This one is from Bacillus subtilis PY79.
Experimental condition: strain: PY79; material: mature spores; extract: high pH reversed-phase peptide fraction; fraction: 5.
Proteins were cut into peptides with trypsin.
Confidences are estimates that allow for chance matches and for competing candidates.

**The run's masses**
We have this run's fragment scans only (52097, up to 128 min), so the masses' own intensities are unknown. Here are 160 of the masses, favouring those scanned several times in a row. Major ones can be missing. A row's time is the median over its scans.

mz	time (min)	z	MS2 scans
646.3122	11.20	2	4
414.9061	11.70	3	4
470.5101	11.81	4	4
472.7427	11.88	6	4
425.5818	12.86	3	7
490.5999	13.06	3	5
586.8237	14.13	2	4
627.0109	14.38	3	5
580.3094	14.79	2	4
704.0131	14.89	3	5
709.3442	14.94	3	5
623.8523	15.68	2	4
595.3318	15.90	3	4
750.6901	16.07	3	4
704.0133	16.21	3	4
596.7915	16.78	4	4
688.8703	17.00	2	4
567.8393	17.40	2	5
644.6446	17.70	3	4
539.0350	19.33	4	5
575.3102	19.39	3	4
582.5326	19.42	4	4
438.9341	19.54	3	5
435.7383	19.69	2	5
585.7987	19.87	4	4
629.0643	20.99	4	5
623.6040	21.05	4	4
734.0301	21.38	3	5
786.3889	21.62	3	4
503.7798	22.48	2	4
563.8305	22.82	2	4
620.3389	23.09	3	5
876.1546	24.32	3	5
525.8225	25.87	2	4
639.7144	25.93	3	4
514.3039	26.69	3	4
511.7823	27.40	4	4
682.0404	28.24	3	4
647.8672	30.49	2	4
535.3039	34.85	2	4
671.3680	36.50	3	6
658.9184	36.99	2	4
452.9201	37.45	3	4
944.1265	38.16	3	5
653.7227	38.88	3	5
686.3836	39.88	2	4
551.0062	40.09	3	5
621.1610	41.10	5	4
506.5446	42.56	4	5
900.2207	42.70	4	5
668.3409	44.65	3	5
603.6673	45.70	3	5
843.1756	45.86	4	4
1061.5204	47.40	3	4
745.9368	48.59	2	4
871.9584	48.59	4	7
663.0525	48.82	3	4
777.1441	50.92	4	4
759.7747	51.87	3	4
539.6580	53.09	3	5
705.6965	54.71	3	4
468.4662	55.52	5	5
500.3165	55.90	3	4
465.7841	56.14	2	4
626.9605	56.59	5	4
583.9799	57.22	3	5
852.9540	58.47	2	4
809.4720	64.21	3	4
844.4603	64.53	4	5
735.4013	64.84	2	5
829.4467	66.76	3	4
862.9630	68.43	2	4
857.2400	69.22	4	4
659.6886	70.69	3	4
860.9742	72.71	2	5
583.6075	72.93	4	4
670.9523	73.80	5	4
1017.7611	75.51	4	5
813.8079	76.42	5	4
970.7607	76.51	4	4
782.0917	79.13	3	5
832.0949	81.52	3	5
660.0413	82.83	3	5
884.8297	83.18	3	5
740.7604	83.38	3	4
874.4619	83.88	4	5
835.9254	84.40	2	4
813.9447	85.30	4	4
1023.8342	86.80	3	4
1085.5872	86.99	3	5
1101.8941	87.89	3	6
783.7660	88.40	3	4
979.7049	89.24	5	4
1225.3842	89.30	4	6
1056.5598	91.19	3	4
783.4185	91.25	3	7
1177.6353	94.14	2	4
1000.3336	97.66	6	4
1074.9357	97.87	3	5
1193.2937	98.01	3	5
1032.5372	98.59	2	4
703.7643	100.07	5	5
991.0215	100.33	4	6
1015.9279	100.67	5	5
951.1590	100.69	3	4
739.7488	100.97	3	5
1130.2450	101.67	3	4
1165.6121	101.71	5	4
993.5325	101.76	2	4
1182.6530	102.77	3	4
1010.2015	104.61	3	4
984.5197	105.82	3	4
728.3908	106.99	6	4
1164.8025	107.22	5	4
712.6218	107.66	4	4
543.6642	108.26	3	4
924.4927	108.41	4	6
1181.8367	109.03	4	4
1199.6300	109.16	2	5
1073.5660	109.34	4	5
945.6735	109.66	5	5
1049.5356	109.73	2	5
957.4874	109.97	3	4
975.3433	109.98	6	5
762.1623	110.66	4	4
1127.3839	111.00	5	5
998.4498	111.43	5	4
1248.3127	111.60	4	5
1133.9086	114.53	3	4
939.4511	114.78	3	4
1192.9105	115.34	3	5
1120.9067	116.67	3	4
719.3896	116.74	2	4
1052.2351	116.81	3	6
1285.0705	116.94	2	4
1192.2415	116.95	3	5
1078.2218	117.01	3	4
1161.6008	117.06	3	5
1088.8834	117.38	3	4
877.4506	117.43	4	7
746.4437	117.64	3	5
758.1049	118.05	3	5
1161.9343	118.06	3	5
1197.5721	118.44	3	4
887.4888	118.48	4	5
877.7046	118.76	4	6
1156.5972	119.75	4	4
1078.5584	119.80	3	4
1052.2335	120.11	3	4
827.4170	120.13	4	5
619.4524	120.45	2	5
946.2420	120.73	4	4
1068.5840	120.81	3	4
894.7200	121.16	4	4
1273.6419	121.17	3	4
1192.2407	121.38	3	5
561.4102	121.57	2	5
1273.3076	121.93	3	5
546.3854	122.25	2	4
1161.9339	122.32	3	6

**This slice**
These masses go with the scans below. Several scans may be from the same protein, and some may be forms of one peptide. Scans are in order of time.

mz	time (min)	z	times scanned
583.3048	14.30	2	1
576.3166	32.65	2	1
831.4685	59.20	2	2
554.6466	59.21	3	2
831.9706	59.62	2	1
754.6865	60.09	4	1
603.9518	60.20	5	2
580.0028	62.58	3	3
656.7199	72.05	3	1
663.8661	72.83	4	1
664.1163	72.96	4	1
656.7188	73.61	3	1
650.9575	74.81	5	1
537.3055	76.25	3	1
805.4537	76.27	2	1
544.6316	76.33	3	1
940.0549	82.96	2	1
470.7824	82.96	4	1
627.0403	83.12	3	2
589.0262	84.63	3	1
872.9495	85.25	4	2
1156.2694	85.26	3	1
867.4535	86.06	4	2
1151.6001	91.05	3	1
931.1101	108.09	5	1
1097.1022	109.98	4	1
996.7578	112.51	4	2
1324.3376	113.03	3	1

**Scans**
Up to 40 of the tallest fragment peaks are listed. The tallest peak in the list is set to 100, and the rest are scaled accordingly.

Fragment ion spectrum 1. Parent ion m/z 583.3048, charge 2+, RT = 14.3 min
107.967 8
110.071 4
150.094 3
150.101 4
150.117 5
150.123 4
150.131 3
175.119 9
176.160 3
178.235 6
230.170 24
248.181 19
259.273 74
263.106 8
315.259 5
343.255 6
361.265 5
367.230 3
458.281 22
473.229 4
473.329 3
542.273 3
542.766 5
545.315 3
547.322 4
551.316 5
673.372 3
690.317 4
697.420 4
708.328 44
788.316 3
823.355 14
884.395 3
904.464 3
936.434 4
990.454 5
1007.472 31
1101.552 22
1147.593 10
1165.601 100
Fragment annotation: 175.119 = y1; 708.328 = y7; 823.355 = y8; 343.255 = b1; 458.281 = b2; 545.315 = b3; 673.372 = b4; 904.464 = b7; 690.317 = y7-H2O; 315.259 = a1; 1165.601 = p; 230.170 = cleaved tag
Potential peptides:
#1 (tmt)-LN(deam)SQSSGSR [0.99]
Protein: Ribonuclease R (rnr, O32231)

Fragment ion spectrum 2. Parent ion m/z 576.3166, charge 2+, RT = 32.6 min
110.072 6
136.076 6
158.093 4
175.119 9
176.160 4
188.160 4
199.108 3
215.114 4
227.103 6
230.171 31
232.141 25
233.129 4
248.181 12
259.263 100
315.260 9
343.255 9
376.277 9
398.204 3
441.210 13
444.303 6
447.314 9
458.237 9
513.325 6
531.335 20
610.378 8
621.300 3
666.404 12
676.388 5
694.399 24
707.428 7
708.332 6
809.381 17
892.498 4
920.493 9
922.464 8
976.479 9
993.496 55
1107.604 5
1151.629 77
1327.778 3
Fragment annotation: 175.119 = y1; 232.141 = y2; 458.237 = y4; 621.300 = y5; 708.332 = y6; 809.381 = y7; 343.255 = b1; 444.303 = b2; 531.335 = b3; 694.399 = b4; 920.493 = b6; 158.093 = y1-NH3; 215.114 = y2-NH3; 441.210 = y4-NH3; 513.325 = b3-H2O; 676.388 = b4-H2O; 315.260 = a1; 666.404 = a4; 892.498 = a6; 1151.629 = p; 136.076 = immonium Y; 230.171 = cleaved tag
Potential peptides:
#1 (tmt)-LTSYPEGR [0.99]
Protein: Ribonuclease R (rnr, O32231)

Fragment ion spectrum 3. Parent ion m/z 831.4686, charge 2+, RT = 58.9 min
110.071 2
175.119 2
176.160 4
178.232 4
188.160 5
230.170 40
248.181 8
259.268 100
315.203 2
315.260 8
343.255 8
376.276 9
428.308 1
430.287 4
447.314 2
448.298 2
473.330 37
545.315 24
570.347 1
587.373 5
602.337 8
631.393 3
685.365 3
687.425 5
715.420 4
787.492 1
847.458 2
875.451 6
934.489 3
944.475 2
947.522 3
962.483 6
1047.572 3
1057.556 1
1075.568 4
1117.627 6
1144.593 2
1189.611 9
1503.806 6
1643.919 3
Fragment annotation: 376.276 = y1; 473.330 = y2; 587.373 = y3; 787.492 = y5; 947.522 = y6; 1117.627 = y8; 343.255 = b1; 430.287 = b2; 545.315 = b3; 602.337 = b4; 715.420 = b5; 875.451 = b6; 962.483 = b7; 1075.568 = b8; 1189.611 = b9; 570.347 = y3-NH3; 944.475 = b7-H2O; 1057.556 = b8-H2O; 315.260 = a1; 687.425 = a5; 847.458 = a6; 934.489 = a7; 1047.572 = a8; 230.170 = cleaved tag
Potential peptides:
#1 (tmt)-LSN(deam)GIC(cam)SLNPK(tmt) [0.99]
Protein: Ribonuclease R (rnr, O32231)

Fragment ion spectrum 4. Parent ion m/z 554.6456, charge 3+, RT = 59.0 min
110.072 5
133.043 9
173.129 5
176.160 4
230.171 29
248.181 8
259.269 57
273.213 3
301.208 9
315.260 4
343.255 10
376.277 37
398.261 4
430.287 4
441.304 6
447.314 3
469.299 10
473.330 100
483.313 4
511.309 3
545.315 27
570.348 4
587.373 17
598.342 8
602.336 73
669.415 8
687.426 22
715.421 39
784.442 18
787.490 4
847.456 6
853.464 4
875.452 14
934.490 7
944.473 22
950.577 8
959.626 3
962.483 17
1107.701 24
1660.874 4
Same neutral mass as scan 3, at another charge and at about the same time. The peaks in common include that scan's b4, b5, b6, b7, y1, y2, y3 and y5.
Fragment annotation: 376.277 = y1; 473.330 = y2; 587.373 = y3; 787.490 = y5; 343.255 = b1; 430.287 = b2; 545.315 = b3; 602.336 = b4; 715.421 = b5; 875.452 = b6; 962.483 = b7; 570.348 = y3-NH3; 944.473 = b7-H2O; 315.260 = a1; 687.426 = a5; 847.456 = a6; 934.490 = a7; 133.043 = immonium C(cam); 230.171 = cleaved tag
Potential peptides:
#1 (tmt)-LSN(deam)GIC(cam)SLNPK(tmt) [0.99]
Protein: Ribonuclease R (rnr, O32231)

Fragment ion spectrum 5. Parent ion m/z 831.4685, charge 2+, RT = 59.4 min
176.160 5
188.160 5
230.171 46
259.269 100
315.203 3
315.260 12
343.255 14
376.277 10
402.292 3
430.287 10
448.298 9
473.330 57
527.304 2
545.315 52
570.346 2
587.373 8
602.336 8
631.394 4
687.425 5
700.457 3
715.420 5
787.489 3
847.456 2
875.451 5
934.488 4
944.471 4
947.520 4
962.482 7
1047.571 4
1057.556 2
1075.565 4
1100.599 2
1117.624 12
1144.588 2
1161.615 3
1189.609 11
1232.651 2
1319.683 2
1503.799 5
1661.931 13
Same precursor as scan 3 and at about the same time. Shared peaks include that scan's b8, b9, y1, y2, y3, y5, y6 and y8.
Fragment annotation: 376.277 = y1; 473.330 = y2; 587.373 = y3; 700.457 = y4; 787.489 = y5; 947.520 = y6; 1117.624 = y8; 1232.651 = y9; 1319.683 = y10; 343.255 = b1; 430.287 = b2; 545.315 = b3; 602.336 = b4; 715.420 = b5; 875.451 = b6; 962.482 = b7; 1075.565 = b8; 1189.609 = b9; 570.346 = y3-NH3; 1100.599 = y8-NH3; 527.304 = b3-H2O; 944.471 = b7-H2O; 1057.556 = b8-H2O; 315.260 = a1; 402.292 = a2; 687.425 = a5; 847.456 = a6; 934.488 = a7; 1047.571 = a8; 1161.615 = a9; 1661.931 = p; 230.171 = cleaved tag
Potential peptides:
#1 (tmt)-LSN(deam)GIC(cam)SLNPK(tmt) [0.99]
Protein: Ribonuclease R (rnr, O32231)

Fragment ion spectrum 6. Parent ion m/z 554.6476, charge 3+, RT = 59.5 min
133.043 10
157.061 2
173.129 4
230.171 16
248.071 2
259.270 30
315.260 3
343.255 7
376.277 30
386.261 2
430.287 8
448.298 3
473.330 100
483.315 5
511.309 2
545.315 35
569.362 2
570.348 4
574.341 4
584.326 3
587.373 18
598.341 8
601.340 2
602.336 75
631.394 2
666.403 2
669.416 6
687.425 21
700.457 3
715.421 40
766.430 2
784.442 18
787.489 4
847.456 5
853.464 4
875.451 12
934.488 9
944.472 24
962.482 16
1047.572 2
The same neutral mass as scan 5, in a different charge state and at about the same time. Shared peaks include scan 5's b5, b6, b7, y1, y2, y3, y4 and y5.
Fragment annotation: 376.277 = y1; 473.330 = y2; 587.373 = y3; 700.457 = y4; 787.489 = y5; 343.255 = b1; 430.287 = b2; 545.315 = b3; 602.336 = b4; 715.421 = b5; 875.451 = b6; 962.482 = b7; 569.362 = y3-H2O; 570.348 = y3-NH3; 584.326 = b4-H2O; 944.472 = b7-H2O; 315.260 = a1; 574.341 = a4; 687.425 = a5; 847.456 = a6; 934.488 = a7; 248.071 = int(C(cam)S); 133.043 = immonium C(cam); 230.171 = cleaved tag
Potential peptides:
#1 (tmt)-LSN(deam)GIC(cam)SLNPK(tmt) [0.99]
Protein: Ribonuclease R (rnr, O32231)

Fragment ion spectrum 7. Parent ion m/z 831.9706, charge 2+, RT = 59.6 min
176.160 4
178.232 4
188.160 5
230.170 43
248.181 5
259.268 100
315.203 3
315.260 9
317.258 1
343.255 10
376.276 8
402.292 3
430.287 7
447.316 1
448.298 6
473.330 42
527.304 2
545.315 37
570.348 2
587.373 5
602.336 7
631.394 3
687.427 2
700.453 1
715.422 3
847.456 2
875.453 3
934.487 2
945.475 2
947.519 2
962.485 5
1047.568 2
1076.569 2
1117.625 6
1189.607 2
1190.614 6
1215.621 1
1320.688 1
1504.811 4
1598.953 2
Fragment annotation: 376.276 = y1; 473.330 = y2; 587.373 = y3; 700.453 = y4; 947.519 = y6; 1117.625 = y8; 343.255 = b1; 430.287 = b2; 545.315 = b3; 602.336 = b4; 715.422 = b5; 875.453 = b6; 962.485 = b7; 1189.607 = b9; 570.348 = y3-NH3; 1215.621 = y9-NH3; 527.304 = b3-H2O; 315.260 = a1; 402.292 = a2; 687.427 = a5; 847.456 = a6; 934.487 = a7; 230.170 = cleaved tag; 1190.614 = b9 iso1
Potential peptides:
#1 (tmt)-LSN(deam)GIC(cam)SLNPK(tmt) with an M+1 precursor [0.90]
Protein: Ribonuclease R (rnr, O32231)

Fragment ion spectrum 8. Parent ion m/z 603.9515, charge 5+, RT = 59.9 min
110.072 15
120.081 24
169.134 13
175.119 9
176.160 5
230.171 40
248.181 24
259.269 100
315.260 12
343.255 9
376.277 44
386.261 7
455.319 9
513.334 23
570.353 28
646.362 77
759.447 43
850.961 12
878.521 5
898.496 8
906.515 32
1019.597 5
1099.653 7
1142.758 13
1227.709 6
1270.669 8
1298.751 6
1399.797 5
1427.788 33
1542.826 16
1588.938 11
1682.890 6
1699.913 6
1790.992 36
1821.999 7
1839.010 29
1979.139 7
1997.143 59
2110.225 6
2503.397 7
Fragment annotation: 376.277 = y1; 513.334 = y2; 570.353 = y3; 898.496 = y7; 1542.826 = y11; 1997.143 = y13; 2110.225 = y14; 343.255 = b1; 646.362 = b4; 759.447 = b5; 906.515 = b6; 1019.597 = b7; 1588.938 = b10; 2503.397 = b18; 1979.139 = y13-H2O; 315.260 = a1; 878.521 = a6; 455.319 = int(PK(tmt)); 1099.653 = int(PK(tmt)N(deam)GK(tmt)N(deam)); 110.072 = immonium H; 120.081 = immonium F; 230.171 = cleaved tag
Potential peptides:
#1 (tmt)-ITSDIFIPK(tmt)N(deam)GK(tmt)N(deam)GAAEGHK(tmt) [0.99]
Protein: Ribonuclease R (rnr, O32231)

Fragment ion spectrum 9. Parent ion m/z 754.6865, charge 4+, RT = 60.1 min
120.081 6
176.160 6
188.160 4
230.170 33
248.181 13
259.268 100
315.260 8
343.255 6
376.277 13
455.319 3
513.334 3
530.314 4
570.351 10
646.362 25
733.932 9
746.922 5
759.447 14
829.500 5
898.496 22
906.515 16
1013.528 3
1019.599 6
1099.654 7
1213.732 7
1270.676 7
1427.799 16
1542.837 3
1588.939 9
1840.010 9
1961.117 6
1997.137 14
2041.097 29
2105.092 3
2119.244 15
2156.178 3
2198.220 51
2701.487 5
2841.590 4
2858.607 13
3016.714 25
Same neutral mass as scan 8, in a different charge state and at about the same time. Recurring here: that scan's b6, b7, b10, y1, y2, y7, y11 and y13.
Fragment annotation: 376.277 = y1; 513.334 = y2; 898.496 = y7; 1013.528 = y8; 1427.799 = y10; 1542.837 = y11; 1997.137 = y13; 343.255 = b1; 646.362 = b4; 759.447 = b5; 906.515 = b6; 1019.599 = b7; 1588.939 = b10; 315.260 = a1; 530.314 = int(K(tmt)N(deam)G); 1099.654 = int(PK(tmt)N(deam)GK(tmt)N(deam)); 120.081 = immonium F; 230.170 = cleaved tag
Potential peptides:
#1 (tmt)-ITSDIFIPK(tmt)N(deam)GK(tmt)N(deam)GAAEGHK(tmt) [0.99]
Protein: Ribonuclease R (rnr, O32231)

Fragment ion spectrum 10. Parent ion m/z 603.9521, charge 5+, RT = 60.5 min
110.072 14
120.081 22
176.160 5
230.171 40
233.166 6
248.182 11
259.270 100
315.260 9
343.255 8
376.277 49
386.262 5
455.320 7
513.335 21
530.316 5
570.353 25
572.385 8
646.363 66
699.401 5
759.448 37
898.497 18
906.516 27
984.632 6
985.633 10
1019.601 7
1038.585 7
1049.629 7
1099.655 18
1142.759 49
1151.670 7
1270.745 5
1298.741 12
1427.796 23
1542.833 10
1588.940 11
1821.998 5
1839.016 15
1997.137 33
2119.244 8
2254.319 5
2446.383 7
The same precursor as scan 8. The peaks in common include scan 8's b7, b10, y1, y2, y3, y7, y11 and y13.
Fragment annotation: 376.277 = y1; 513.335 = y2; 570.353 = y3; 699.401 = y4; 898.497 = y7; 1427.796 = y10; 1542.833 = y11; 1997.137 = y13; 343.255 = b1; 646.363 = b4; 759.448 = b5; 906.516 = b6; 1019.601 = b7; 1588.940 = b10; 2446.383 = b17; 315.260 = a1; 455.320 = int(PK(tmt)); 530.316 = int(K(tmt)N(deam)G); 984.632 = int(PK(tmt)N(deam)GK(tmt)); 1099.655 = int(PK(tmt)N(deam)GK(tmt)N(deam)); 110.072 = immonium H; 120.081 = immonium F; 230.171 = cleaved tag
Potential peptides:
#1 (tmt)-ITSDIFIPK(tmt)N(deam)GK(tmt)N(deam)GAAEGHK(tmt) [0.99]
Protein: Ribonuclease R (rnr, O32231)

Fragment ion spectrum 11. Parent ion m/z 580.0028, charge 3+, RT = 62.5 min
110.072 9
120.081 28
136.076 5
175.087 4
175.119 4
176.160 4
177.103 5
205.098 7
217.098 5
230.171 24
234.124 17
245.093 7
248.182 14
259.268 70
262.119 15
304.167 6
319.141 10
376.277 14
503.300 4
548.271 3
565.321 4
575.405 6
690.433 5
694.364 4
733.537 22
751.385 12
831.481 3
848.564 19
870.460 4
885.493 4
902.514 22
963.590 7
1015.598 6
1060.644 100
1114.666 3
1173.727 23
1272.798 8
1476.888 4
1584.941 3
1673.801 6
Fragment annotation: 376.277 = y1; 733.537 = y2; 848.564 = y3; 963.590 = y4; 1060.644 = y5; 1173.727 = y6; 1272.798 = y7; 1476.888 = y9; 262.119 = b2; 319.141 = b3; 245.093 = b2-NH3; 234.124 = a2; 177.103 = int(FG-CO); 205.098 = int(FG); 304.167 = int(GFV); 120.081 = immonium F; 230.171 = cleaved tag
Potential peptides:
#1 NFGFVIPDDK(tmt)K(tmt) [0.99]
Protein: Ribonuclease R (rnr, O32231)

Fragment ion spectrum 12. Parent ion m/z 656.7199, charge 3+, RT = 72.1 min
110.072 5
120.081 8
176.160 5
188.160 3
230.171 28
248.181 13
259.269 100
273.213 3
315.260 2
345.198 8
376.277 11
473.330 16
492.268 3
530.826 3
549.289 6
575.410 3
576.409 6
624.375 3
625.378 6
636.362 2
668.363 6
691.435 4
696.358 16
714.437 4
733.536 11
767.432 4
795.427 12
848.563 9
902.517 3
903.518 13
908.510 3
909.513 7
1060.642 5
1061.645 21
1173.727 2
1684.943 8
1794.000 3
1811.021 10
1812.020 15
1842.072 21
Compared with scan 11, the neutral mass is about 230.15 Da heavier. Shared peaks include that scan's y1, y2, y3, y5 and y6. Moved by the same mass: that scan's b2 to 492.268, b3 to 549.289.
Fragment annotation: 376.277 = y1; 733.536 = y2; 848.563 = y3; 1060.642 = y5; 530.826 = y5^2; 1173.727 = y6; 345.198 = b1; 492.268 = b2; 549.289 = b3; 696.358 = b4; 795.427 = b5; 908.510 = b6; 668.363 = a4; 767.432 = a5; 120.081 = immonium F; 230.171 = cleaved tag
Potential peptides:
#1 (tmt)-N(deam)FGFVIPDDK(tmt)K(tmt) [0.99]
Protein: Ribonuclease R (rnr, O32231)

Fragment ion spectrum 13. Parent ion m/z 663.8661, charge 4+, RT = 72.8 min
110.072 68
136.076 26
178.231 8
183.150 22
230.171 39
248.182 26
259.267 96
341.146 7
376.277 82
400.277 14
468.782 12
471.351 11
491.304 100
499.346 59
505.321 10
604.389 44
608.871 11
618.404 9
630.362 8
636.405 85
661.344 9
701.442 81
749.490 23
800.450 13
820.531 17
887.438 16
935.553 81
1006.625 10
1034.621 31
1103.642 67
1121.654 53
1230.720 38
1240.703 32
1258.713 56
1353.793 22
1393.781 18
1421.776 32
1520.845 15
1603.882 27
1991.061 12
Fragment annotation: 376.277 = y1; 491.304 = y2; 604.389 = y3; 701.442 = y4; 400.277 = b2; 499.346 = b3; 636.405 = b4; 749.490 = b5; 820.531 = b6; 935.553 = b7; 1034.621 = b8; 1121.654 = b9; 1258.713 = b10; 1421.776 = b11; 1520.845 = b12; 1103.642 = b9-H2O; 1240.703 = b10-H2O; 1603.882 = b13-H2O; 471.351 = a3; 1006.625 = a8; 1230.720 = a10; 1393.781 = a11; 110.072 = immonium H; 136.076 = immonium Y; 230.171 = cleaved tag
Potential peptides:
#1 (tmt)-LGVHIADVSHYVTENSPIDK(tmt) [0.99]
Protein: Ribonuclease R (rnr, O32231)

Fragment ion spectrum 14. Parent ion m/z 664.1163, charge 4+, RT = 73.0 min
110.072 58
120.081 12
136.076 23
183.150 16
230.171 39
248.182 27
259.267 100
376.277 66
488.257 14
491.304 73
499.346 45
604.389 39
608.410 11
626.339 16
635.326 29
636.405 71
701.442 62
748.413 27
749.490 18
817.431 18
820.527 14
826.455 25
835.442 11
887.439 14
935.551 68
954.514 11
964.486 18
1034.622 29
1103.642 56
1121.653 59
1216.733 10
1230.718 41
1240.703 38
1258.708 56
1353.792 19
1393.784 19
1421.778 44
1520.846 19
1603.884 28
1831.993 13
Fragment annotation: 376.277 = y1; 491.304 = y2; 604.389 = y3; 701.442 = y4; 635.326 = y15^3; 499.346 = b3; 636.405 = b4; 749.490 = b5; 820.527 = b6; 935.551 = b7; 1034.622 = b8; 1121.653 = b9; 1258.708 = b10; 1421.778 = b11; 1520.846 = b12; 1103.642 = b9-H2O; 1240.703 = b10-H2O; 1603.884 = b13-H2O; 608.410 = a4; 1230.718 = a10; 1393.784 = a11; 110.072 = immonium H; 136.076 = immonium Y; 230.171 = cleaved tag
Potential peptides:
#1 (tmt)-LGVHIADVSHYVTENSPIDK(tmt) with an M+1 precursor [0.98]
Protein: Ribonuclease R (rnr, O32231)

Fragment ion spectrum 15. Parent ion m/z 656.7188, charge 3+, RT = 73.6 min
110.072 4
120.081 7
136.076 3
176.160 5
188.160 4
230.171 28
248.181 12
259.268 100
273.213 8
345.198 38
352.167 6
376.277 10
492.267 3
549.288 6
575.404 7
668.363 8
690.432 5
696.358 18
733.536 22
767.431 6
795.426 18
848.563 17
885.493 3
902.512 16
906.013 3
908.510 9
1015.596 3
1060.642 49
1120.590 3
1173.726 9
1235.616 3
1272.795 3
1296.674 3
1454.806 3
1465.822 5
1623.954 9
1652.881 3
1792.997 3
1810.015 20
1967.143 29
Same precursor as scan 12, but 2 min later. The peaks in common include that scan's b4, b5, b6, y1, y2, y3, y5 and y6.
Fragment annotation: 376.277 = y1; 733.536 = y2; 848.563 = y3; 1060.642 = y5; 1173.726 = y6; 1272.795 = y7; 1623.954 = y10; 345.198 = b1; 492.267 = b2; 549.288 = b3; 696.358 = b4; 795.426 = b5; 908.510 = b6; 1120.590 = b8; 1235.616 = b9; 668.363 = a4; 767.431 = a5; 352.167 = int(FGF); 120.081 = immonium F; 230.171 = cleaved tag
Potential peptides:
#1 (tmt)-N(deam)FGFVIPDDK(tmt)K(tmt) [0.99]
Protein: Ribonuclease R (rnr, O32231)

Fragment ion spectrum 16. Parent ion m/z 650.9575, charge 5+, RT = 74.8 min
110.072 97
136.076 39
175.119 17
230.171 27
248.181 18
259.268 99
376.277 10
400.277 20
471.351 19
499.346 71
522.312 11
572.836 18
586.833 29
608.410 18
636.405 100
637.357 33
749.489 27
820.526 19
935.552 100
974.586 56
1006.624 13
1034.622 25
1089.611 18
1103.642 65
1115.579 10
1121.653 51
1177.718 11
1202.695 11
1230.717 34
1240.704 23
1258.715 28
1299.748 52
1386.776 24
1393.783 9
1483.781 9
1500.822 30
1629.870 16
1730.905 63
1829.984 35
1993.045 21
Relative to scan 13, this peptide measures about 598.32 Da heavier. Recurring here: scan 13's b3, b4, b5, b6, b7, b8, b9 and b10. Moved by the same mass: that scan's y1 to 974.586 (y6 here), y2 to 1089.611 (y7 here), y3 to 1202.695 (y8 here), y4 to 1299.748 (y9 here).
Fragment annotation: 175.119 = y1; 974.586 = y6; 1089.611 = y7; 1202.695 = y8; 1299.748 = y9; 1386.776 = y10; 1500.822 = y11; 1629.870 = y12; 1730.905 = y13; 1829.984 = y14; 1993.045 = y15; 400.277 = b2; 499.346 = b3; 636.405 = b4; 749.489 = b5; 820.526 = b6; 935.552 = b7; 1034.622 = b8; 1121.653 = b9; 1258.715 = b10; 1103.642 = b9-H2O; 1240.704 = b10-H2O; 471.351 = a3; 608.410 = a4; 1006.624 = a8; 1230.717 = a10; 110.072 = immonium H; 136.076 = immonium Y; 230.171 = cleaved tag
Potential peptides:
#1 (tmt)-LGVHIADVSHYVTENSPIDK(tmt)EALER [0.99]
Protein: Ribonuclease R (rnr, O32231)

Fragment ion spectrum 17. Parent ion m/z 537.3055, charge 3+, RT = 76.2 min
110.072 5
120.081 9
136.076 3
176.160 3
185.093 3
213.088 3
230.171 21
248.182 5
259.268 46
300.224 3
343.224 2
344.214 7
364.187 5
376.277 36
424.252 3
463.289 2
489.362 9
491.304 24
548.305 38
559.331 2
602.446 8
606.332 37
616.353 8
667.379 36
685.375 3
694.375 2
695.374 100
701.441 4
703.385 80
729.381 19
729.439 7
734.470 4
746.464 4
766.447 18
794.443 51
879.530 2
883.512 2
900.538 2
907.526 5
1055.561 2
Fragment annotation: 376.277 = y1; 491.304 = y2; 606.332 = y3; 703.385 = y4; 344.214 = b1; 548.305 = b3; 695.374 = b4; 794.443 = b5; 907.526 = b6; 685.375 = y4-H2O; 463.289 = a2; 667.379 = a4; 766.447 = a5; 879.530 = a6; 185.093 = int(PD-CO); 213.088 = int(PD); 120.081 = immonium F; 230.171 = cleaved tag
Potential peptides:
#1 (tmt)-NFGFVIPDDK(tmt) [0.99]
Protein: Ribonuclease R (rnr, O32231)

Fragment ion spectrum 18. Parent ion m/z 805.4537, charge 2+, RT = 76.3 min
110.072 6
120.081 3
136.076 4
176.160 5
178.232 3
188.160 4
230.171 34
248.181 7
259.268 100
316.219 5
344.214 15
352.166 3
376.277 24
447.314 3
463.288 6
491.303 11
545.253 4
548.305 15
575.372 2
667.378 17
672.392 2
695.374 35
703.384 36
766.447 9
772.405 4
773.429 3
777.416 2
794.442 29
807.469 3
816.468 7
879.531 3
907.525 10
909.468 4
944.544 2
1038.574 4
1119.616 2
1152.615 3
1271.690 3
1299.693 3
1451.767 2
The same neutral mass as scan 17, in a different charge state and at about the same time. Shared peaks include that scan's b1, b3, b4, b5, b6, y1, y2 and y4.
Fragment annotation: 376.277 = y1; 491.303 = y2; 703.384 = y4; 816.468 = y5; 344.214 = b1; 548.305 = b3; 695.374 = b4; 794.442 = b5; 907.525 = b6; 1119.616 = b8; 777.416 = b5-NH3; 316.219 = a1; 463.288 = a2; 667.378 = a4; 766.447 = a5; 879.531 = a6; 352.166 = int(FGF); 120.081 = immonium F; 230.171 = cleaved tag
Potential peptides:
#1 (tmt)-NFGFVIPDDK(tmt) [0.99]
Protein: Ribonuclease R (rnr, O32231)

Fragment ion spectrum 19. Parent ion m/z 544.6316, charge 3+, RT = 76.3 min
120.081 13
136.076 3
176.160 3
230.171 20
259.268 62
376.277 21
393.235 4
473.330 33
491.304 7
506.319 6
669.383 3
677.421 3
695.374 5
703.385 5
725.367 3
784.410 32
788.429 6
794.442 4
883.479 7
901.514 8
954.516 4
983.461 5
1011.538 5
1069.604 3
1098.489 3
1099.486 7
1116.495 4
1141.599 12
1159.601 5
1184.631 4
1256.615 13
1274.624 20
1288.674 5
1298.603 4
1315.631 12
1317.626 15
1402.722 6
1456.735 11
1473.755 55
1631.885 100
Relative to scan 17, this peptide measures about 21.98 Da heavier. Recurring here: scan 17's b4, b5, y1 and y2. Moved by the same mass: scan 17's y4 to 725.367.
Fragment annotation: 376.277 = y1; 491.304 = y2; 725.367 = y4; 1288.674 = y9; 695.374 = b4; 794.442 = b5; 1141.599 = b8; 1256.615 = b9; 1631.885 = p; 120.081 = immonium F; 230.171 = cleaved tag
Potential peptides:
#1 (tmt)-NFGFVIPDDK(tmt) and a sodium ion in place of a proton (+21.982 Da), position not fixed by the fragments [0.90]
Protein: Ribonuclease R (rnr, O32231)

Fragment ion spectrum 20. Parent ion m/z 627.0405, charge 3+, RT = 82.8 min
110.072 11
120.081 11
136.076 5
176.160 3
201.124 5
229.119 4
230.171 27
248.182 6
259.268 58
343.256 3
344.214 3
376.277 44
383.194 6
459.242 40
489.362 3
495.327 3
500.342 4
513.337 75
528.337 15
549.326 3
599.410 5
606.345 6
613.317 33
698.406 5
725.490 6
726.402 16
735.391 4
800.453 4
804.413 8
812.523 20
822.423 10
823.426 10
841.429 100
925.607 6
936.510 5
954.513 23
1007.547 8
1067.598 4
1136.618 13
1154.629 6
Fragment annotation: 376.277 = y1; 513.337 = y2; 725.490 = y4; 812.523 = y5; 925.607 = y6; 344.214 = b1; 459.242 = b2; 613.317 = b4; 726.402 = b5; 841.429 = b6; 954.513 = b7; 1067.598 = b8; 1154.629 = b9; 495.327 = y2-H2O; 823.426 = b6-H2O; 936.510 = b7-H2O; 1136.618 = b9-H2O; 698.406 = a5; 201.124 = int(LS); 229.119 = int(ID); 383.194 = int(DPGI); 110.072 = immonium H; 230.171 = cleaved tag
Potential peptides:
#1 (tmt)-NDPGIDILSVIHK(tmt) [0.99]
Protein: Ribonuclease R (rnr, O32231)

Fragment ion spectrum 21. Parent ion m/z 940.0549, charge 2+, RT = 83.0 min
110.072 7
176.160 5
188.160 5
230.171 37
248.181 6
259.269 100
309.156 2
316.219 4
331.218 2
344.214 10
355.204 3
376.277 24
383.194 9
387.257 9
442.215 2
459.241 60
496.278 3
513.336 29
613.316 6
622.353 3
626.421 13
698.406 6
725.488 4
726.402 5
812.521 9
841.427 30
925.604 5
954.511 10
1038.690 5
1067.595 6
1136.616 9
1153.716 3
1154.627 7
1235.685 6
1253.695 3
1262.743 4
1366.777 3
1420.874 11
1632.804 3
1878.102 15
Same neutral mass as scan 20, at another charge and at about the same time. Shared peaks include scan 20's b7, b8, b9, y1, y2, y4, y5 and y6.
Fragment annotation: 376.277 = y1; 513.336 = y2; 626.421 = y3; 725.488 = y4; 812.521 = y5; 925.604 = y6; 1038.690 = y7; 1153.716 = y8; 1420.874 = y11; 344.214 = b1; 459.241 = b2; 613.316 = b4; 726.402 = b5; 841.427 = b6; 954.511 = b7; 1067.595 = b8; 1154.627 = b9; 1253.695 = b10; 1366.777 = b11; 442.215 = b2-NH3; 1136.616 = b9-H2O; 1235.685 = b10-H2O; 316.219 = a1; 698.406 = a5; 383.194 = int(DPGI); 496.278 = int(PGIDI); 110.072 = immonium H; 230.171 = cleaved tag
Potential peptides:
#1 (tmt)-NDPGIDILSVIHK(tmt) [0.99]
Protein: Ribonuclease R (rnr, O32231)

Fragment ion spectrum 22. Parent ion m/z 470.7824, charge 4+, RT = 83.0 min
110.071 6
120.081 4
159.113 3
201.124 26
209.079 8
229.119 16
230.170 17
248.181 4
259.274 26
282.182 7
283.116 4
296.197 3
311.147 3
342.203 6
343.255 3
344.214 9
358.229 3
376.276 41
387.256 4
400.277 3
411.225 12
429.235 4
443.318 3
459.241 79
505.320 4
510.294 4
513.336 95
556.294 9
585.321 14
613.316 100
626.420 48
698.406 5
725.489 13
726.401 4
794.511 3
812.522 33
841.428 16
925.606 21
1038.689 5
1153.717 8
Fragment annotation: 376.276 = y1; 513.336 = y2; 626.420 = y3; 725.489 = y4; 812.522 = y5; 925.606 = y6; 1038.689 = y7; 1153.717 = y8; 344.214 = b1; 459.241 = b2; 556.294 = b3; 613.316 = b4; 726.401 = b5; 841.428 = b6; 794.511 = y5-H2O; 585.321 = a4; 698.406 = a5; 201.124 = int(LS); 229.119 = int(ID); 342.203 = int(IDI); 429.235 = int(DILS); 110.071 = immonium H; 230.170 = cleaved tag
Potential peptides:
#1 (tmt)-NDPGIDILSVIHK(tmt) with an M+1 precursor [0.99]
Protein: Ribonuclease R (rnr, O32231)

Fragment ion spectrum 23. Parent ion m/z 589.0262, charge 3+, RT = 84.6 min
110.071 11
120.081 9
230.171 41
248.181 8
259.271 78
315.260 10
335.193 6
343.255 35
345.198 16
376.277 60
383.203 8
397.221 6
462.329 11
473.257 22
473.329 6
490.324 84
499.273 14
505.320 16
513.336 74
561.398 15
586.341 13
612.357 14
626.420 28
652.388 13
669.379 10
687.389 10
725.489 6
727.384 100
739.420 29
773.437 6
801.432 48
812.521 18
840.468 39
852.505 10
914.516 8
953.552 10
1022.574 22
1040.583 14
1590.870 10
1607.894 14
Compared with scan 21, the neutral mass is about 114.04 Da lighter. Shared peaks include that scan's y1, y2, y3, y4 and y5. Shifted by that mass: scan 21's b2 to 345.198 (b1 here), b4 to 499.273 (b3 here), b5 to 612.357 (b4 here), b6 to 727.384 (b5 here), b7 to 840.468 (b6 here).
Fragment annotation: 376.277 = y1; 513.336 = y2; 626.420 = y3; 725.489 = y4; 812.521 = y5; 345.198 = b1; 499.273 = b3; 612.357 = b4; 727.384 = b5; 840.468 = b6; 953.552 = b7; 1040.583 = b8; 1022.574 = b8-H2O; 110.071 = immonium H; 230.171 = cleaved tag
Potential peptides:
#1 (tmt)-DPGIDILSVIHK(tmt) [0.99]
Protein: Ribonuclease R (rnr, O32231)

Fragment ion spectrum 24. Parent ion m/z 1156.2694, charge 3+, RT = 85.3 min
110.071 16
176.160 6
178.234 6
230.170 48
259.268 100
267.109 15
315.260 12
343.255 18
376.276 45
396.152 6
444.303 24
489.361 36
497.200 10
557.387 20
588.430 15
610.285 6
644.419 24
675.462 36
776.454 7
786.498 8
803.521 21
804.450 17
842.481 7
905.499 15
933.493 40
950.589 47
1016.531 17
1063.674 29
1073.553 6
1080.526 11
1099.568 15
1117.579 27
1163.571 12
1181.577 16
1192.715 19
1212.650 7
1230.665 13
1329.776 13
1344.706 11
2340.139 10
Fragment annotation: 376.276 = y1; 489.361 = y2; 588.430 = y3; 675.462 = y4; 803.521 = y5; 950.589 = y6; 1063.674 = y7; 1192.715 = y8; 1329.776 = y9; 343.255 = b1; 444.303 = b2; 557.387 = b3; 644.419 = b4; 804.450 = b5; 933.493 = b6; 1080.526 = b7; 1181.577 = b8; 786.498 = y5-NH3; 1016.531 = b7-CH4SO; 1117.579 = b8-CH4SO; 1163.571 = b8-H2O; 1230.665 = b9-CH4SO; 1344.706 = b10-CH4SO; 2340.139 = b19-CH4SO; 315.260 = a1; 776.454 = a5; 905.499 = a6; 267.109 = int(EH); 396.152 = int(EHE); 497.200 = int(TEHE); 110.071 = immonium H; 230.170 = cleaved tag
Potential peptides:
#1 (tmt)-LTLSC(cam)EM(ox)TINSQGQVTEHEIFQSVIK(tmt) [0.99]
Protein: Ribonuclease R (rnr, O32231)

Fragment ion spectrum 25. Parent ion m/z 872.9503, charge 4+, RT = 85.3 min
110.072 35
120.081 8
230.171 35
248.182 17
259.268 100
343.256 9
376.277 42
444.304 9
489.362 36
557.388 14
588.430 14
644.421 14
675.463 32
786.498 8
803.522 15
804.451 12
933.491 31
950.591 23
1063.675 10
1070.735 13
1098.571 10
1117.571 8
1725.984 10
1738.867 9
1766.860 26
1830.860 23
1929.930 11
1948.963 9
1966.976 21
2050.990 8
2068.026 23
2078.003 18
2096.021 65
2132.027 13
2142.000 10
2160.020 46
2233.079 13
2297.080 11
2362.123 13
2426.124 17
Compared with scan 24, the neutral mass is about 21.99 Da heavier. The peaks in common include that scan's b5, y1, y2, y3, y4, y5, y6 and y7.
Fragment annotation: 376.277 = y1; 489.362 = y2; 588.430 = y3; 675.463 = y4; 803.522 = y5; 950.591 = y6; 1063.675 = y7; 343.256 = b1; 444.304 = b2; 557.388 = b3; 644.421 = b4; 804.451 = b5; 1830.860 = b14; 1929.930 = b15; 2160.020 = b17; 2297.080 = b18; 2426.124 = b19; 786.498 = y5-NH3; 1766.860 = b14-CH4SO; 1966.976 = b16-CH4SO; 2096.021 = b17-CH4SO; 2142.000 = b17-H2O; 2233.079 = b18-CH4SO; 2362.123 = b19-CH4SO; 2132.027 = a17; 110.072 = immonium H; 120.081 = immonium F; 230.171 = cleaved tag
Potential peptides:
#1 (tmt)-LTLSC(cam)EM(ox)TINSQGQVTEHEIFQSVIK(tmt) and a sodium ion in place of a proton (+21.982 Da), position not fixed by the fragments [0.90]
Protein: Ribonuclease R (rnr, O32231)

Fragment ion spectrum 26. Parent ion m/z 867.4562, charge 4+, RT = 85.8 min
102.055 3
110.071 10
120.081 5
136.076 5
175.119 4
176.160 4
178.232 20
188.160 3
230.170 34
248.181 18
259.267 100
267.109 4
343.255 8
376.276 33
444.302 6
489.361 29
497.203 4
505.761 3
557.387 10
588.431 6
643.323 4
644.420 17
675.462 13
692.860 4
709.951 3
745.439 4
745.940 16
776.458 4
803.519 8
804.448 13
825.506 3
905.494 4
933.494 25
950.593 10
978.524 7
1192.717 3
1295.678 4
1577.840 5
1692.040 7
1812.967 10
The same neutral mass as scan 24, in a different charge state and at about the same time. Recurring here: that scan's b6, y1, y2, y3, y4, y5, y6 and y8.
Fragment annotation: 376.276 = y1; 489.361 = y2; 588.431 = y3; 675.462 = y4; 803.519 = y5; 950.593 = y6; 1192.717 = y8; 343.255 = b1; 444.302 = b2; 557.387 = b3; 644.420 = b4; 804.448 = b5; 933.494 = b6; 776.458 = a5; 905.494 = a6; 267.109 = int(EH); 497.203 = int(TEHE); 102.055 = immonium E; 110.071 = immonium H; 120.081 = immonium F; 230.170 = cleaved tag
Potential peptides:
#1 (tmt)-LTLSC(cam)EM(ox)TINSQGQVTEHEIFQSVIK(tmt) [0.99]
Protein: Ribonuclease R (rnr, O32231)

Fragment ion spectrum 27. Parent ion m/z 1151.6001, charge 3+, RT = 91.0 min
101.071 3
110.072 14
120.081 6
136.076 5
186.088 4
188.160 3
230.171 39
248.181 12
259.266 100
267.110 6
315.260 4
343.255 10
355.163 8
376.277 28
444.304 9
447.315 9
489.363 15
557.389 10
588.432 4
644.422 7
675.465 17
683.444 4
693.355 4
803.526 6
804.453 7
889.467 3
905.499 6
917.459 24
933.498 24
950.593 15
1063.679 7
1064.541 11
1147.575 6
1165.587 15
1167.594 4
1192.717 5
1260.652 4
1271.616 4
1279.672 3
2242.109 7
Fragment annotation: 376.277 = y1; 489.363 = y2; 588.432 = y3; 675.465 = y4; 803.526 = y5; 950.593 = y6; 1063.679 = y7; 1192.717 = y8; 343.255 = b1; 444.304 = b2; 557.389 = b3; 644.422 = b4; 804.453 = b5; 933.498 = b6; 1064.541 = b7; 1165.587 = b8; 1147.575 = b8-H2O; 1260.652 = b9-H2O; 315.260 = a1; 905.499 = a6; 186.088 = int(QG); 267.110 = int(EH); 101.071 = immonium Q; 110.072 = immonium H; 120.081 = immonium F; 230.171 = cleaved tag
Potential peptides:
#1 (tmt)-LTLSC(cam)EMTIN(deam)SQGQVTEHEIFQSVIK(tmt) with an M+1 precursor [0.60]
#2 (tmt)-LTLSC(cam)EMTINSQ(deam)GQVTEHEIFQSVIK(tmt) with an M+1 precursor [0.25]
Protein: Ribonuclease R (rnr, O32231)

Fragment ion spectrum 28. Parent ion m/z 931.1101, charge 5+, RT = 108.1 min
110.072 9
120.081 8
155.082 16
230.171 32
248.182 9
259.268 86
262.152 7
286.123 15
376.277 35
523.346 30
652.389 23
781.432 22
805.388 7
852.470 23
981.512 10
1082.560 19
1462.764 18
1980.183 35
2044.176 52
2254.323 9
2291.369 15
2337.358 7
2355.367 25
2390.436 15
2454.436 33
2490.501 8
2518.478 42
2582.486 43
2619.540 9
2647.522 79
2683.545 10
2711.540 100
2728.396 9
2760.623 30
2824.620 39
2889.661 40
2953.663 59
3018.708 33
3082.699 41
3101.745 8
Fragment annotation: 376.277 = y1; 523.346 = y2; 652.389 = y3; 781.432 = y4; 852.470 = y5; 981.512 = y6; 1082.560 = y7; 2044.176 = b11; 2254.323 = b13; 2355.367 = b14; 2454.436 = b15; 2582.486 = b16; 2711.540 = b17; 2824.620 = b18; 2953.663 = b19; 3082.699 = b20; 1980.183 = b11-CH4SO; 2291.369 = b14-CH4SO; 2337.358 = b14-H2O; 2390.436 = b15-CH4SO; 2760.623 = b18-CH4SO; 2889.661 = b19-CH4SO; 3018.708 = b20-CH4SO; 2683.545 = a17; 120.081 = immonium F; 230.171 = cleaved tag
Potential peptides:
#1 (tmt)-LLSFM(ox)K(tmt)EEAYK(tmt)PLTVQELEEM(ox)LNITEAEEFK(tmt) [0.90]
Protein: Ribonuclease R (rnr, O32231)

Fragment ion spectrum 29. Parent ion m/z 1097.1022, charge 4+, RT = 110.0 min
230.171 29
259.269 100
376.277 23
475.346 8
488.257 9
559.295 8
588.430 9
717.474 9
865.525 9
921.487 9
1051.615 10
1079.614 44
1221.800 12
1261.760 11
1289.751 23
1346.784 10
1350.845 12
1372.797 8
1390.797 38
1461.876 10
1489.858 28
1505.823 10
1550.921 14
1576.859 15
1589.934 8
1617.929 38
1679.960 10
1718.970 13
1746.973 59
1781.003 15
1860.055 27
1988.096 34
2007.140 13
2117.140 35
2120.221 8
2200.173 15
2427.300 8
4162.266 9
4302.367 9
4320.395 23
Fragment annotation: 376.277 = y1; 475.346 = y2; 588.430 = y3; 717.474 = y4; 1221.800 = y6; 1350.845 = y7; 1550.921 = y9; 1679.960 = y10; 1781.003 = y11; 488.257 = b2; 559.295 = b3; 1079.614 = b5; 1289.751 = b7; 1390.797 = b8; 1489.858 = b9; 1617.929 = b10; 1746.973 = b11; 1860.055 = b12; 1461.876 = y8-H2O; 1372.797 = b8-H2O; 1051.615 = a5; 1261.760 = a7; 1589.934 = a10; 1718.970 = a11; 230.171 = cleaved tag
Potential peptides:
#1 (tmt)-EEAYK(tmt)PLTVQELEEM(ox)LNITEAEEFK(tmt)ELVK(tmt) [0.99]
Protein: Ribonuclease R (rnr, O32231)

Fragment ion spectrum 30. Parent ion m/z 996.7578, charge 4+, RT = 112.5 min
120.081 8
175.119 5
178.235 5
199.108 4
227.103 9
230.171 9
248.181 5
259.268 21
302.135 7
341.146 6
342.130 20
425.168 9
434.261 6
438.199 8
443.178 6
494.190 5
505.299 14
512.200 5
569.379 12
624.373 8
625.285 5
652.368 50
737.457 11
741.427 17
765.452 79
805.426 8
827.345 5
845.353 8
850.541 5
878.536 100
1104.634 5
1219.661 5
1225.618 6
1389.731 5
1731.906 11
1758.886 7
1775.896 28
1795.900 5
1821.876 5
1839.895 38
Fragment annotation: 175.119 = y1; 805.426 = y7; 1775.896 = y32^2; 434.261 = b2; 505.299 = b3; 652.368 = b4; 765.452 = b5; 878.536 = b6; 1104.634 = b8; 1219.661 = b9; 569.379 = y5-CH4SO; 741.427 = y7-CH4SO; 1389.731 = b11-H2O; 624.373 = a4; 737.457 = a5; 850.541 = a6; 199.108 = int(PE-CO); 227.103 = int(PE); 302.135 = int(SDV); 341.146 = int(PNE); 342.130 = int(PED); 438.199 = int(PPNE); 443.178 = int(PEDT); 120.081 = immonium F; 230.171 = cleaved tag
Potential peptides:
#1 (tmt)-GFAFLLPEDTSLSDVFIPPNELNTAM(ox)NGDIVM(ox)VR [0.90]
Protein: Ribonuclease R (rnr, O32231)

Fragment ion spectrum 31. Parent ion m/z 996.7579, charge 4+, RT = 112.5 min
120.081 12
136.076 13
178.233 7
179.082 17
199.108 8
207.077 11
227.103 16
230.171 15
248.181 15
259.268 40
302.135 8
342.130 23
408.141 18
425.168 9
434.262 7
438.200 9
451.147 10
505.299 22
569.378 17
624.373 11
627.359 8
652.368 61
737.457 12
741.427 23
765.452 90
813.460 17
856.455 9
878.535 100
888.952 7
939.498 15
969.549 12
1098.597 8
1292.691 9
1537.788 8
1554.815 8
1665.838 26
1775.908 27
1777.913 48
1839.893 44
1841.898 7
Same precursor as scan 30 and at about the same time. Recurring here: scan 30's b2, b3, b4, b5 and b6.
Fragment annotation: 434.262 = b2; 505.299 = b3; 652.368 = b4; 765.452 = b5; 878.535 = b6; 569.378 = y5-CH4SO; 741.427 = y7-CH4SO; 624.373 = a4; 737.457 = a5; 302.135 = int(SDV); 342.130 = int(PED); 438.200 = int(PPNE); 120.081 = immonium F; 230.171 = cleaved tag
Potential peptides:
#1 (tmt)-GFAFLLPEDTSLSDVFIPPNELNTAM(ox)NGDIVM(ox)VR [0.60]
Protein: Ribonuclease R (rnr, O32231), if the peptide is right

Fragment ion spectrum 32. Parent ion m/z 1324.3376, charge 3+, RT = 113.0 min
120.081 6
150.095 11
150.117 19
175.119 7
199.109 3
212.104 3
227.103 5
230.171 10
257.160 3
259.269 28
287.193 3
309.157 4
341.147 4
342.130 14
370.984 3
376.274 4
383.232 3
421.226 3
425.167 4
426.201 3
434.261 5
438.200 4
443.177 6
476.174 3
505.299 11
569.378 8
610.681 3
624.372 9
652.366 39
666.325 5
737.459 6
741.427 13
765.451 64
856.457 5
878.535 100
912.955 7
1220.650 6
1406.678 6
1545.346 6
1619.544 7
Fragment annotation: 175.119 = y1; 421.226 = y3; 287.193 = b1; 434.261 = b2; 505.299 = b3; 652.366 = b4; 765.451 = b5; 878.535 = b6; 257.160 = y2-NH3; 569.378 = y5-CH4SO; 741.427 = y7-CH4SO; 856.457 = y8-CH4SO; 624.372 = a4; 737.459 = a5; 199.109 = int(PE-CO); 212.104 = int(PN); 227.103 = int(PE); 309.157 = int(PPN); 341.147 = int(PNE); 342.130 = int(PED); 438.200 = int(PPNE); 443.177 = int(PEDT); 120.081 = immonium F; 230.171 = cleaved tag
Potential peptides:
#1 (tmt)-GFAFLLPEDTSLSDVFIPPNELNTAMN(deam)GDIVM(ox)VR with an M+2 precursor [0.30]
#2 (tmt)-GFAFLLPEDTSLSDVFIPPN(deam)ELNTAMNGDIVM(ox)VR with an M+2 precursor [0.10]
#3 (tmt)-GFAFLLPEDTSLSDVFIPPNELNTAMNGDIVM(ox)VR with an M+3 precursor [0.10]
#4 (tmt)-GFAFLLPEDTSLSDVFIPPNELN(deam)TAMNGDIVM(ox)VR with an M+2 precursor [0.05]
Deamidation and a 13C precursor both add about 1 Da.
Protein: Ribonuclease R (rnr, O32231), if the peptide is right

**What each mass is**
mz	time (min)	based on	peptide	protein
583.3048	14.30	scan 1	(tmt)-LN(deam)SQSSGSR	rnr
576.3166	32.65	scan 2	(tmt)-LTSYPEGR	rnr
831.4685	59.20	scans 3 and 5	(tmt)-LSN(deam)GIC(cam)SLNPK(tmt)	rnr
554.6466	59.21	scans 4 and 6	(tmt)-LSN(deam)GIC(cam)SLNPK(tmt)	rnr
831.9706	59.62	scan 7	(tmt)-LSN(deam)GIC(cam)SLNPK(tmt) with an M+1 precursor	rnr
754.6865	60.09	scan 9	(tmt)-ITSDIFIPK(tmt)N(deam)GK(tmt)N(deam)GAAEGHK(tmt)	rnr
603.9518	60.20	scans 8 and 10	(tmt)-ITSDIFIPK(tmt)N(deam)GK(tmt)N(deam)GAAEGHK(tmt)	rnr
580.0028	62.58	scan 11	NFGFVIPDDK(tmt)K(tmt)	rnr
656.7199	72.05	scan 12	(tmt)-N(deam)FGFVIPDDK(tmt)K(tmt)	rnr
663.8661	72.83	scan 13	(tmt)-LGVHIADVSHYVTENSPIDK(tmt)	rnr
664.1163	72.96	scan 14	(tmt)-LGVHIADVSHYVTENSPIDK(tmt) with an M+1 precursor	rnr
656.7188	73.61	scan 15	(tmt)-N(deam)FGFVIPDDK(tmt)K(tmt)	rnr
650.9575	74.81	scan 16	(tmt)-LGVHIADVSHYVTENSPIDK(tmt)EALER	rnr
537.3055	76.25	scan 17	(tmt)-NFGFVIPDDK(tmt)	rnr
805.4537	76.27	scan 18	(tmt)-NFGFVIPDDK(tmt)	rnr
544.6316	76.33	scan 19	(tmt)-NFGFVIPDDK(tmt) with a sodium ion in place of a proton (+21.982 Da); the site is not settled	rnr
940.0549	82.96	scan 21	(tmt)-NDPGIDILSVIHK(tmt)	rnr
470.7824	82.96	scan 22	(tmt)-NDPGIDILSVIHK(tmt) with an M+1 precursor	rnr
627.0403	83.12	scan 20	(tmt)-NDPGIDILSVIHK(tmt)	rnr
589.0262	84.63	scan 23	(tmt)-DPGIDILSVIHK(tmt)	rnr
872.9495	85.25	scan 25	(tmt)-LTLSC(cam)EM(ox)TINSQGQVTEHEIFQSVIK(tmt) plus a sodium ion in place of a proton (+21.982 Da), site not determined	rnr
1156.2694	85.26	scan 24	(tmt)-LTLSC(cam)EM(ox)TINSQGQVTEHEIFQSVIK(tmt)	rnr
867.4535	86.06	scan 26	(tmt)-LTLSC(cam)EM(ox)TINSQGQVTEHEIFQSVIK(tmt)	rnr
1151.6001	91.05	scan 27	(tmt)-LTLSC(cam)EMTIN(deam)SQGQVTEHEIFQSVIK(tmt) with an M+1 precursor (uncertain)	rnr
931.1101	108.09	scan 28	(tmt)-LLSFM(ox)K(tmt)EEAYK(tmt)PLTVQELEEM(ox)LNITEAEEFK(tmt)	rnr
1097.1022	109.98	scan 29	(tmt)-EEAYK(tmt)PLTVQELEEM(ox)LNITEAEEFK(tmt)ELVK(tmt)	rnr
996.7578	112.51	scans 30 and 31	(tmt)-GFAFLLPEDTSLSDVFIPPNELNTAM(ox)NGDIVM(ox)VR	rnr
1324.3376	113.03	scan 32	(tmt)-GFAFLLPEDTSLSDVFIPPNELNTAMN(deam)GDIVM(ox)VR with an M+2 precursor (only a guess)	rnr, if the peptide is right

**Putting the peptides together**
- Scans 1, 2, 3, 4, 5, 6, 7, 8, 9, 10, 11, 12, 13, 14, 15, 16, 17, 18, 19, 20, 21, 22, 23, 24, 25, 26, 27, 28, 29 and 30: 14 peptides of Ribonuclease R (rnr, O32231). These scans cover residues 10-44, 82-124, 149-179, 184-191, 206-218, 283-307, 325-335 and 339-364 of its 779 residues. Scans 31 and 32 may belong here too.